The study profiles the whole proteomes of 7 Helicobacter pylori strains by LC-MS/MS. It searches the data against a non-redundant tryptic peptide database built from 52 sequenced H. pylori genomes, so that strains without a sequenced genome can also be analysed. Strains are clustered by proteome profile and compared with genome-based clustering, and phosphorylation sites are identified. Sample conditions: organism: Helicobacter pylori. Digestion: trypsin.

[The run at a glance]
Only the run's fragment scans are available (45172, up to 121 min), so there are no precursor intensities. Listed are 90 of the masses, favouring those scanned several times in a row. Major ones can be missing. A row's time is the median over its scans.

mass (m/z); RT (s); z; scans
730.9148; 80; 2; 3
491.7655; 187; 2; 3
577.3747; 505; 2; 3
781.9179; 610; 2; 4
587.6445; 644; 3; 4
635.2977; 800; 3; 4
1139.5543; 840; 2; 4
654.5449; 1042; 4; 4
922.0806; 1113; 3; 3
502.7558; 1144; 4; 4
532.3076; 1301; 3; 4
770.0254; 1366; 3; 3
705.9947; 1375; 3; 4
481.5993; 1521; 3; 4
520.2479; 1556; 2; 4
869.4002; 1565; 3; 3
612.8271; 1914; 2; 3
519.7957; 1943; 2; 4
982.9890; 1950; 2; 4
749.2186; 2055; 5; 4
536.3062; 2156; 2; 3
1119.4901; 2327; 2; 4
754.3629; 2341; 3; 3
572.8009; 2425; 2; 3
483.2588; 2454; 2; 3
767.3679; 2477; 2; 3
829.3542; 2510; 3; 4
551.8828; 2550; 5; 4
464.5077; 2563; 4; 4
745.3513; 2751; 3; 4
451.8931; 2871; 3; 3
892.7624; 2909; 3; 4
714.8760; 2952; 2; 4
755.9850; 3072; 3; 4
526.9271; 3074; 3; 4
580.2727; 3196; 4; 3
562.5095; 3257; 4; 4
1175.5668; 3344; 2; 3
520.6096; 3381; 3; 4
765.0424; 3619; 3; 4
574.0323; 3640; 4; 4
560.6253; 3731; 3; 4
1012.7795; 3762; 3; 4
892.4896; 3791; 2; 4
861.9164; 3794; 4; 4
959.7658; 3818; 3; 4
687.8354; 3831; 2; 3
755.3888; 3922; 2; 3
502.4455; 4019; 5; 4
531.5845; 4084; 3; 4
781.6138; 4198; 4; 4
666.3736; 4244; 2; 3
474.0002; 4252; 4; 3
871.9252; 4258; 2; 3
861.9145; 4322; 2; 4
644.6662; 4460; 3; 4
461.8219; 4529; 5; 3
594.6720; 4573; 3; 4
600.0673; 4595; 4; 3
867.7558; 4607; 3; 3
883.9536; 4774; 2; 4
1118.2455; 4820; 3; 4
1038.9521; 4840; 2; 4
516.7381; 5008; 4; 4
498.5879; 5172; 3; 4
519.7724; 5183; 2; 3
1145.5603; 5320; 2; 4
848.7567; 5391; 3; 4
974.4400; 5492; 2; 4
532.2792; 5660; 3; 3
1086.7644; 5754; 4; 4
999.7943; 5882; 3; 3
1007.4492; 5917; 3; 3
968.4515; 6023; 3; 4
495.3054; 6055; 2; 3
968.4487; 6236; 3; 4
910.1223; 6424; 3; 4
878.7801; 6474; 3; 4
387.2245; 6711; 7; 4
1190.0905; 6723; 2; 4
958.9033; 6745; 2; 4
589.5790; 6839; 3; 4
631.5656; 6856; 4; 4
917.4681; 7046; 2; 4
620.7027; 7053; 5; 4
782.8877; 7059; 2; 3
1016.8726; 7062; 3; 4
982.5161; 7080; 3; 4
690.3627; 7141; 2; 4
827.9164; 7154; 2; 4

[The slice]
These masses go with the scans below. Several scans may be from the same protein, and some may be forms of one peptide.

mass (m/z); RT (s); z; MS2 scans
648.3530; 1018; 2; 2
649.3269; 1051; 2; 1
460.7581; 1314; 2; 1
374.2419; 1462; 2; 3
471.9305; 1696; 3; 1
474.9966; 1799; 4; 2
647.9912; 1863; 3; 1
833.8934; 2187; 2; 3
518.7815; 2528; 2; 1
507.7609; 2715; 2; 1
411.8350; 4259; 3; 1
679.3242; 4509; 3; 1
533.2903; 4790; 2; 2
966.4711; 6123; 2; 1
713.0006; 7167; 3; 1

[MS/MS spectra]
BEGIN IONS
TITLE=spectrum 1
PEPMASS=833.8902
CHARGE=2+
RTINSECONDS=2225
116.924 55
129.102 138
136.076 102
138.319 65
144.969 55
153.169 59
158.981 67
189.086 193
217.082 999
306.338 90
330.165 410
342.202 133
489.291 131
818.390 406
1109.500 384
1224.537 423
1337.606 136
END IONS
Interpreted peaks:
mz,ion
818.390,y8
1109.500,y10 +YQ
1224.537,y11 +D
217.082,b2 +SE
330.165,b3 +I
129.102,y1-18
189.086,a2
342.202,internal-ILD
136.076,imm. Y
Assignment: SEILDYQDGEEAGIK (90%)

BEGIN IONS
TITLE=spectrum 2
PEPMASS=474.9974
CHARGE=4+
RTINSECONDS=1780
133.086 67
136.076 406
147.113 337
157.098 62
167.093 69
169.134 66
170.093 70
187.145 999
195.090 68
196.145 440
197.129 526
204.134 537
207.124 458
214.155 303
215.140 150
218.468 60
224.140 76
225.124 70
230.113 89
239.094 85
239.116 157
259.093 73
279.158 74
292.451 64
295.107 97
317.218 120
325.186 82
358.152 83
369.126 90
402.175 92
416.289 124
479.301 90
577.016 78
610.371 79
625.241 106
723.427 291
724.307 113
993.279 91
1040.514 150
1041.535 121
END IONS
Interpreted peaks:
mz,ion
147.113,y1 +K
204.134,y2 +G
317.218,y3 +I
416.289,y4 +V
610.371,y6 +GH
1040.514,y10
1041.535,b9
224.140,b2-18
225.124,b2-17
325.186,b3-18
214.155,a2
402.175,internal-YTH
625.241,internal-PSDMGH
136.076,imm. Y
Assignment: QITIYTHPSDMGHVIGK (90%)

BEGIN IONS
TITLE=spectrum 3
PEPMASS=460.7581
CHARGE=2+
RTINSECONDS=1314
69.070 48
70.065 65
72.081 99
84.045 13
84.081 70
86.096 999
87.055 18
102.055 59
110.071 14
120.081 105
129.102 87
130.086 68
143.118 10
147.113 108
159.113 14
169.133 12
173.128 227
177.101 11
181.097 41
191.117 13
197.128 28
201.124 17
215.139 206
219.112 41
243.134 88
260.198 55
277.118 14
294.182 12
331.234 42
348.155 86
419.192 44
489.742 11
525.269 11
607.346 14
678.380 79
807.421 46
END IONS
Interpreted peaks:
mz,ion
147.113,y1 +K
260.198,y2 +L
331.234,y3 +A
607.346,y5 +FE
678.380,y6 +A
807.421,y7 +E
243.134,b2 +IE
129.102,y1-18
130.086,y1-17
215.139,a2
191.117,internal-AF-28
219.112,internal-AF
277.118,internal-FE
348.155,internal-EAF
419.192,internal-AFEA
84.045,imm. E-18
84.081,imm. K-17
86.096,imm. L/I
102.055,imm. E
120.081,imm. F
Assignment: IEAFEALK (99%)

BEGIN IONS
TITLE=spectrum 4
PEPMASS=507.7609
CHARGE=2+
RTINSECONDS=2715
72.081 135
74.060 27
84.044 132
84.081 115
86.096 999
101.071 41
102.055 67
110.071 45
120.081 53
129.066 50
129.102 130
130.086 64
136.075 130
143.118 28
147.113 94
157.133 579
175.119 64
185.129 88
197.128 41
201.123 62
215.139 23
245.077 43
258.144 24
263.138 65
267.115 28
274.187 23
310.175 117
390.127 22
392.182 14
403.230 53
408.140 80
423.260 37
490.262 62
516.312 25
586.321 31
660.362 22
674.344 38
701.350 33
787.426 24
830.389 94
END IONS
Interpreted peaks:
mz,ion
147.113,y1 +K
310.175,y2 +Y
423.260,y3 +L
586.321,y4 +Y
701.350,y5 +D
830.389,y6 +E
185.129,b2 +AI
129.102,y1-18
130.086,y1-17
157.133,a2
245.077,internal-ED
390.127,internal-EDY-18
392.182,internal-DYL
408.140,internal-EDY
84.044,imm. E-18
84.081,imm. K-17
86.096,imm. L/I
102.055,imm. E
136.075,imm. Y
Assignment: AIEDYLYK (99%)

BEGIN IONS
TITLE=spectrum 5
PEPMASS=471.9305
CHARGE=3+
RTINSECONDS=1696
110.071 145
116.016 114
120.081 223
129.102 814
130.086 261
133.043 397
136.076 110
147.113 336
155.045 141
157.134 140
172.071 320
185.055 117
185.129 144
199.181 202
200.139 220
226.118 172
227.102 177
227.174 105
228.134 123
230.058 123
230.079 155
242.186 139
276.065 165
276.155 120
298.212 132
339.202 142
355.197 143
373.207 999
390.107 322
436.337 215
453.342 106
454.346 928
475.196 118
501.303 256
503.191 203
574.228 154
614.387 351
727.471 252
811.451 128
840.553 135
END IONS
Interpreted peaks:
mz,ion
147.113,y1 +K
276.155,y2 +E
373.207,y3 +P
501.303,y4 +K
614.387,y5 +I
727.471,y6 +I
840.553,y7 +L
276.065,b2 +C[Carbamidomethyl]D
390.107,b3 +N
503.191,b4 +I
574.228,b5 +A
129.102,y1-18
130.086,y1-17
355.197,y3-18
133.043,a1
475.196,a4
157.134,internal-IA-28
185.129,internal-IA
199.181,internal-LI-28
200.139,internal-NI-28
227.102,internal-PE
227.174,internal-LI
228.134,internal-NI
230.079,internal-DN
242.186,internal-IK
298.212,internal-IAL
Assignment: C[Carbamidomethyl]DNIALIIKPEK (99%)

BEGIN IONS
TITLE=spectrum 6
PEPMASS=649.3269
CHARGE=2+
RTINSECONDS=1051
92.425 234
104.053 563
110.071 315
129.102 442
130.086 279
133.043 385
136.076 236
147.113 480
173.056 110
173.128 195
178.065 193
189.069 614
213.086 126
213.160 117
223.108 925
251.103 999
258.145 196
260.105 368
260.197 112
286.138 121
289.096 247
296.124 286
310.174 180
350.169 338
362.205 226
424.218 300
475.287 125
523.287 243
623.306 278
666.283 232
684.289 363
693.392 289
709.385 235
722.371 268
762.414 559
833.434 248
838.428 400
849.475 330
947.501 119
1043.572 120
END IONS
Interpreted peaks:
mz,ion
147.113,y1 +K
362.205,y3 +QS
475.287,y4 +I
709.385,y6 +YA
838.428,y7 +E
189.069,b2 +MG
260.105,b3 +A
129.102,y1-18
130.086,y1-17
104.053,imm. M
136.076,imm. Y
Assignment: MGASIEYAIQSK (98%)
Likely co-fragmented peptide: HGDISSSPDTVGVAVVNYK, 3+, precursor 648.99. Ions: y2 310.174, y3 424.218, y4 523.287, b7 684.289, y6 693.392

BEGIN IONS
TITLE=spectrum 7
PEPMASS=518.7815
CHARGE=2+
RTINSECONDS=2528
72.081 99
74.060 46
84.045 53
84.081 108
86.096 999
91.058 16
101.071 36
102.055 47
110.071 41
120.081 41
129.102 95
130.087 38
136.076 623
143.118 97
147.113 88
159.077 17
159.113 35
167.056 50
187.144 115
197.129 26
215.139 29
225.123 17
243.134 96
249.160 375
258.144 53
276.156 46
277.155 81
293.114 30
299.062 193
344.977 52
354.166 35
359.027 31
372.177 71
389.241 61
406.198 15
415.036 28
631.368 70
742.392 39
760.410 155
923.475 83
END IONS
Interpreted peaks:
mz,ion
147.113,y1 +K
276.156,y2 +E
389.241,y3 +L
631.368,y5 +LE
760.410,y6 +E
923.475,y7 +Y
277.155,b2 +LY
406.198,b3 +E
129.102,y1-18
130.087,y1-17
258.144,y2-18
249.160,a2
215.139,internal-EL-28
225.123,internal-EL-18
243.134,internal-EL
293.114,internal-YE
354.166,internal-ELE-18
372.177,internal-ELE
84.045,imm. E-18
84.081,imm. K-17
86.096,imm. L/I
102.055,imm. E
136.076,imm. Y
Assignment: LYELELEK (99%)

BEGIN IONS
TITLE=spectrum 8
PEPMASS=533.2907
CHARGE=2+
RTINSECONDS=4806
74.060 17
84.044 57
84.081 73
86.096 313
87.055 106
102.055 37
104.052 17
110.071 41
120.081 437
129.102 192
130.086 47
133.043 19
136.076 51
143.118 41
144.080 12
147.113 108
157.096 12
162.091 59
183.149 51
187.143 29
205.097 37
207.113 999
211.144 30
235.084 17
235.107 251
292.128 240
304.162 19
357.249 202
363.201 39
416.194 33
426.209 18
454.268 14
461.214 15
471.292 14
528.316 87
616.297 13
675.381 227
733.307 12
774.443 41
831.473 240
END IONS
Interpreted peaks:
mz,ion
147.113,y1 +K
357.249,y3 +PI
471.292,y4 +N
528.316,y5 +G
675.381,y6 +F
774.443,y7 +V
831.473,y8 +G
235.107,b2 +SF
292.128,b3 +G
129.102,y1-18
130.086,y1-17
454.268,y4-17
207.113,a2
157.096,internal-GV
183.149,internal-PI-28
205.097,internal-FG
211.144,internal-PI
416.194,internal-FGNP
84.081,imm. K-17
86.096,imm. L/I
87.055,imm. N
120.081,imm. F
Assignment: SFGVFGNPIK (99%)

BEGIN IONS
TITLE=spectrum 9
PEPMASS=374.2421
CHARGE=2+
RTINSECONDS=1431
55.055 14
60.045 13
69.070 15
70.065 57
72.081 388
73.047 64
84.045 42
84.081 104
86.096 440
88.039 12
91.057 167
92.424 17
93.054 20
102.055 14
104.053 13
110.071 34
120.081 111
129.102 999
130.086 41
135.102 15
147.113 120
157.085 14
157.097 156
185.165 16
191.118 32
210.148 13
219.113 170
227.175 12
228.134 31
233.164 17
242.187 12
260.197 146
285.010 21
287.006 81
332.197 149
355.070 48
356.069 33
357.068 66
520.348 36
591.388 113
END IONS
Interpreted peaks:
mz,ion
147.113,y1 +K
260.197,y2 +I
520.348,y4 +FI
591.388,y5 +A
157.097,b2 +GV
228.134,b3 +A
130.086,y1-17
242.187,y2-18
129.102,a2
191.118,internal-AF-28
219.113,internal-AF
227.175,internal-II
332.197,internal-AFI
72.081,imm. V
84.081,imm. K-17
86.096,imm. L/I
120.081,imm. F
Assignment: GVAFIIK (35%)

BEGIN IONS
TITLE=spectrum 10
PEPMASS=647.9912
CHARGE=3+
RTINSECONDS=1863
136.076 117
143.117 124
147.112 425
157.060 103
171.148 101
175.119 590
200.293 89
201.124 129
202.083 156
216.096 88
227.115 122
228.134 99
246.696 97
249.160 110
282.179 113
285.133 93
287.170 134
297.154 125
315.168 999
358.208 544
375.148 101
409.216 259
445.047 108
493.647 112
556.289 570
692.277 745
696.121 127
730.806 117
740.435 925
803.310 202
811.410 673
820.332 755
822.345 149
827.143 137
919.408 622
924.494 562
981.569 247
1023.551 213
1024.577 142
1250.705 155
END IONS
Interpreted peaks:
mz,ion
175.119,y1 +R
692.277,y5
820.332,y6 +Q
919.408,y7 +V
409.216,b3 +[Carbamidomethyl]-ITH
556.289,b4 +F
811.410,b7 +PTG
924.494,b8 +I
1023.551,b9 +V
1250.705,b11 +VQ
803.310,y6-17
143.117,a1
228.134,internal-VQ
285.133,internal-HF
Assignment: [Carbamidomethyl]-ITHFPTGIVVQC[Carbamidomethyl]QNDR (35%); alternatively ITH[Carbamidomethyl]FPTGIVVQC[Carbamidomethyl]QNDR (35%)
The fragments leave the site open.

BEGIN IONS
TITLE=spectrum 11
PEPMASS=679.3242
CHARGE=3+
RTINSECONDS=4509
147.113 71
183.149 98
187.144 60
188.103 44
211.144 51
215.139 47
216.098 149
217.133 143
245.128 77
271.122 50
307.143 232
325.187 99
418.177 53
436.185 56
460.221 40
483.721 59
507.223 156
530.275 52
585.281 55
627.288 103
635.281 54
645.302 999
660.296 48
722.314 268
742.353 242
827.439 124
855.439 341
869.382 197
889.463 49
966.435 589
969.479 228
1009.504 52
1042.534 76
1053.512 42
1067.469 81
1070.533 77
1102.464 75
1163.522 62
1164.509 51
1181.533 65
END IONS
Interpreted peaks:
mz,ion
147.113,y1 +K
307.143,y2 +C[Carbamidomethyl]
436.185,y3 +E
507.223,y4 +A
635.281,y5 +Q
722.314,y6 +S
869.382,y7 +F
966.435,y8 +P
483.721,y8^2+
1181.533,y10 +NT
530.275,b4
645.302,b5 +D
742.353,b6 +P
855.439,b7 +L
969.479,b8 +N
1070.533,b9 +T
418.177,y3-18
1163.522,y10-18
1164.509,y10-17
271.122,b2-17
627.288,b5-18
1053.512,b9-17
827.439,a7
1042.534,a9
183.149,internal-PL-28
188.103,internal-NT-28
211.144,internal-PL
216.098,internal-NT
217.133,internal-PF-28
245.128,internal-PF
325.187,internal-PLN
460.221,internal-NTPF
660.296,internal-PFSQAE
Assignment: MRELDPLNTPFSQAEC[Carbamidomethyl]K (99%)

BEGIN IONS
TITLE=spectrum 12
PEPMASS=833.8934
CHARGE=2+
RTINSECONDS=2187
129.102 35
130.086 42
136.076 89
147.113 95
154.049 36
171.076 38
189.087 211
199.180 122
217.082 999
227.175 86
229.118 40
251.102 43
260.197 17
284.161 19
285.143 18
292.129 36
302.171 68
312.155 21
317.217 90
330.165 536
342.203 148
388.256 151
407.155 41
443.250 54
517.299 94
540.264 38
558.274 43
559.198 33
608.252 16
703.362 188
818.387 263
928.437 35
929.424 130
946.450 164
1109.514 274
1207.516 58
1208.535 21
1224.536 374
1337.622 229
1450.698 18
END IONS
The same precursor as scan 1. Recurring here: that scan's b2, b3, y8, y10 and y11.
Interpreted peaks:
mz,ion
147.113,y1 +K
260.197,y2 +I
317.217,y3 +G
388.256,y4 +A
517.299,y5 +E
703.362,y7 +GE
818.387,y8 +D
946.450,y9 +Q
1109.514,y10 +Y
1224.536,y11 +D
1337.622,y12 +L
1450.698,y13 +I
217.082,b2 +SE
330.165,b3 +I
443.250,b4 +L
558.274,b5 +D
129.102,y1-18
130.086,y1-17
928.437,y9-18
929.424,y9-17
1207.516,y11-17
312.155,b3-18
540.264,b5-18
189.087,a2
302.171,a3
199.180,internal-IL-28
227.175,internal-IL
229.118,internal-LD
292.129,internal-YQ
342.203,internal-ILD
407.155,internal-DYQ
136.076,imm. Y
Assignment: SEILDYQDGEEAGIK (99%)

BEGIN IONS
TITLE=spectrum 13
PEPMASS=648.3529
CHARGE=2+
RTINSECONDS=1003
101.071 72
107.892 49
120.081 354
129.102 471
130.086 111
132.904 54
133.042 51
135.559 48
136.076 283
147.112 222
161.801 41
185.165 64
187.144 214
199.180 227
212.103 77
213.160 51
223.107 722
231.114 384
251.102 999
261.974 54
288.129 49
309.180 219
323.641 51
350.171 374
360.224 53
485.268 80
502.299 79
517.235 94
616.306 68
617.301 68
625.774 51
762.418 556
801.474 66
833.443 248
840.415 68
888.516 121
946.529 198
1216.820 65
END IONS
Interpreted peaks:
mz,ion
147.112,y1 +K
502.299,y4 +QQV
762.418,y6 +PY
833.443,y7 +A
946.529,y8 +L
251.102,b2 +SY
350.171,b3 +V
129.102,y1-18
130.086,y1-17
485.268,y4-17
223.107,a2
185.165,internal-VL-28
213.160,internal-VL
517.235,internal-PYQQ
616.306,internal-PYQQV
101.071,imm. Q
136.076,imm. Y
Assignment: SYVLAPYQQVK (99%)

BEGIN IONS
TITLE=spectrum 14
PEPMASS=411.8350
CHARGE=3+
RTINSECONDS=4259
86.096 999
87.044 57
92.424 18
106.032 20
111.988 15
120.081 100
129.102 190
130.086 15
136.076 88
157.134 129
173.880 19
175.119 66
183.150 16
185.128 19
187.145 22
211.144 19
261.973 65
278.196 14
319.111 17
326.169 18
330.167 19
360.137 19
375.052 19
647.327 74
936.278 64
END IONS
Interpreted peaks: nothing assigned
Assignment: unidentified

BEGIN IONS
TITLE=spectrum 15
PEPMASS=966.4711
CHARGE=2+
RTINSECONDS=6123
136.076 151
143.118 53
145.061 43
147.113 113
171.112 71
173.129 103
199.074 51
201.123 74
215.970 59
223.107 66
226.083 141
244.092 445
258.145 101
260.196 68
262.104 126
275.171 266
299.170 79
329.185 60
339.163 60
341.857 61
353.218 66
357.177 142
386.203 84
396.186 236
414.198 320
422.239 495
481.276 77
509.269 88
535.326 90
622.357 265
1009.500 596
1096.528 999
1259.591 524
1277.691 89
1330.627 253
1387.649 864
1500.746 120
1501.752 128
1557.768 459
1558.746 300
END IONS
Interpreted peaks:
mz,ion
147.113,y1 +K
275.171,y3 +GA
422.239,y4 +F
535.326,y5 +L
622.357,y6 +S
1009.500,y10
1096.528,y11 +S
1259.591,y12 +Y
1330.627,y13 +A
1387.649,y14 +G
1500.746,y15 +L
1557.768,y16 +G
262.104,b3 +SSS
201.123,y2-17
258.145,y3-17
244.092,b3-18
357.177,b4-18
414.198,b5-18
143.118,internal-IG-28
145.061,internal-SG
171.112,internal-IG
299.170,internal-GLGA
136.076,imm. Y
1501.752,y15 M+1
Assignment: SSSIGLGAYSGSNESLFGAK (99%)

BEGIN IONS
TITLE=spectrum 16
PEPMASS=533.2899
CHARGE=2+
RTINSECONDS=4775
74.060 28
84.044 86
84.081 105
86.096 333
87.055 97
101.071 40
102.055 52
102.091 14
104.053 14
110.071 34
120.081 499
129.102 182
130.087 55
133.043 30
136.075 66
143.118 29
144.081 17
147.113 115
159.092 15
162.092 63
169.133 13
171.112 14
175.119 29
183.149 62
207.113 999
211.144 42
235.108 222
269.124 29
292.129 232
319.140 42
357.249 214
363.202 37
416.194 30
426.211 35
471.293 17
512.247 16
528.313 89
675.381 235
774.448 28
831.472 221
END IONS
The same precursor as scan 8. The peaks in common include scan 8's b3, y1, y3, y4, y5, y6, y7 and y8.
Interpreted peaks:
mz,ion
147.113,y1 +K
357.249,y3 +PI
471.293,y4 +N
528.313,y5 +G
675.381,y6 +F
774.448,y7 +V
831.472,y8 +G
235.108,b2 +SF
292.129,b3 +G
129.102,y1-18
130.087,y1-17
207.113,a2
183.149,internal-PI-28
211.144,internal-PI
269.124,internal-GNP
319.140,internal-FGN
416.194,internal-FGNP
84.081,imm. K-17
86.096,imm. L/I
87.055,imm. N
120.081,imm. F
Assignment: SFGVFGNPIK (99%)

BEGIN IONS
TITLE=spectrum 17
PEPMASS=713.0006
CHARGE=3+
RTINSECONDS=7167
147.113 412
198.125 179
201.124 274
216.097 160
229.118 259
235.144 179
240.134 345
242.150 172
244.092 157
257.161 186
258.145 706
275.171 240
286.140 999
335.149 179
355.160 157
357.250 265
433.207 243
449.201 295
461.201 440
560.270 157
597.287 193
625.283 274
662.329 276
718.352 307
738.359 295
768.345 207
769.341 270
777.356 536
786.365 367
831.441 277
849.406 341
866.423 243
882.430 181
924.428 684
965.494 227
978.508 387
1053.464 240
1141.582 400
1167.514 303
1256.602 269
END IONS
Interpreted peaks:
mz,ion
147.113,y1 +K
275.171,y2 +Q
662.329,y5 +NC[Carbamidomethyl]I
777.356,y6 +D
924.428,y7 +F
1053.464,y8 +E
1167.514,y9 +N
257.161,b2 +QK
786.365,b7
258.145,y2-17
240.134,b2-17
355.160,b3-17
597.287,b5-17
768.345,b7-18
769.341,b7-17
201.124,internal-DL-28
216.097,internal-NE-28
229.118,internal-DL
242.150,internal-IQ
244.092,internal-NE
286.140,internal-IGD
Assignment: QKDEIGDLANEFDNC[Carbamidomethyl]IQK (99%)

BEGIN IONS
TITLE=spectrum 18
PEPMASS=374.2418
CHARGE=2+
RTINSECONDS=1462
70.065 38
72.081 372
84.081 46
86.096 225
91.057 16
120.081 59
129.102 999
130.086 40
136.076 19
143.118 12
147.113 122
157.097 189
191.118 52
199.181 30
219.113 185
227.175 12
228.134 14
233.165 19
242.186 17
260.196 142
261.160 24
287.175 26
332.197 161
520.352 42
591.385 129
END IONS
Interpreted peaks:
mz,ion
147.113,y1 +K
260.196,y2 +I
520.352,y4 +FI
591.385,y5 +A
157.097,b2 +GV
228.134,b3 +A
130.086,y1-17
242.186,y2-18
129.102,a2
191.118,internal-AF-28
199.181,internal-II-28
219.113,internal-AF
227.175,internal-II
233.165,internal-FI-28
261.160,internal-FI
332.197,internal-AFI
72.081,imm. V
84.081,imm. K-17
86.096,imm. L/I
120.081,imm. F
Assignment: GVAFIIK (60%)

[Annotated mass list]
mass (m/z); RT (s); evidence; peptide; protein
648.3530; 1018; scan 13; SYVLAPYQQVK; prfB
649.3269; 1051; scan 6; MGASIEYAIQSK; aroA
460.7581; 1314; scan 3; IEAFEALK; a variant or close relative of aroA
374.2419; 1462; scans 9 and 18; GVAFIIK (uncertain); prfB, if the peptide is right
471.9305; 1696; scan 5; C[Carbamidomethyl]DNIALIIKPEK; prfB
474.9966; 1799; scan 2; QITIYTHPSDMGHVIGK; RNA-binding protein (A0A2A6XF08)
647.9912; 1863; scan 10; [Carbamidomethyl]-ITHFPTGIVVQC[Carbamidomethyl]QNDR (only a guess); prfB, if the peptide is right
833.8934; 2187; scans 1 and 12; SEILDYQDGEEAGIK; prfB
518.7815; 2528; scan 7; LYELELEK; prfB
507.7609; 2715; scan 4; AIEDYLYK; arsS
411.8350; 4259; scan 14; unknown; -
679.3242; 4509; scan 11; MRELDPLNTPFSQAEC[Carbamidomethyl]K; RNA-binding protein (A0A2A6XF08)
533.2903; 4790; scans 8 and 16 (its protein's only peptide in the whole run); SFGVFGNPIK; shikimate dehydrogenase (NADP(+)) (A0AAE7P5V1) (rests on one peptide)
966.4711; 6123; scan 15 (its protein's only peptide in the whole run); SSSIGLGAYSGSNESLFGAK; secG (rests on one peptide)
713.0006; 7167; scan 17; QKDEIGDLANEFDNC[Carbamidomethyl]IQK; arsS

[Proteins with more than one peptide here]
- Scans 1, 5, 7, 12 and 13: 4 peptides of Peptide chain release factor 2 (prfB, P55999). These scans cover residues 17-28, 162-176, 294-301 and 322-332 of its 363 residues. Scans 9, 10 and 18 may belong here too.
- Scans 2 and 11: 2 peptides of RNA-binding protein (BB413_07480, A0A2A6XF08). These scans cover residues 1-17 and 54-70 of its 117 residues.
- Scans 3 and 6: 2 peptides of 3-phosphoshikimate 1-carboxyvinyltransferase (aroA, A0AB36KEC4) or of its close relatives.
- Scans 4 and 17: 2 peptides of histidine kinase (arsS, A0AAW8XGY1). These scans cover residues 62-69 and 180-197 of its 447 residues.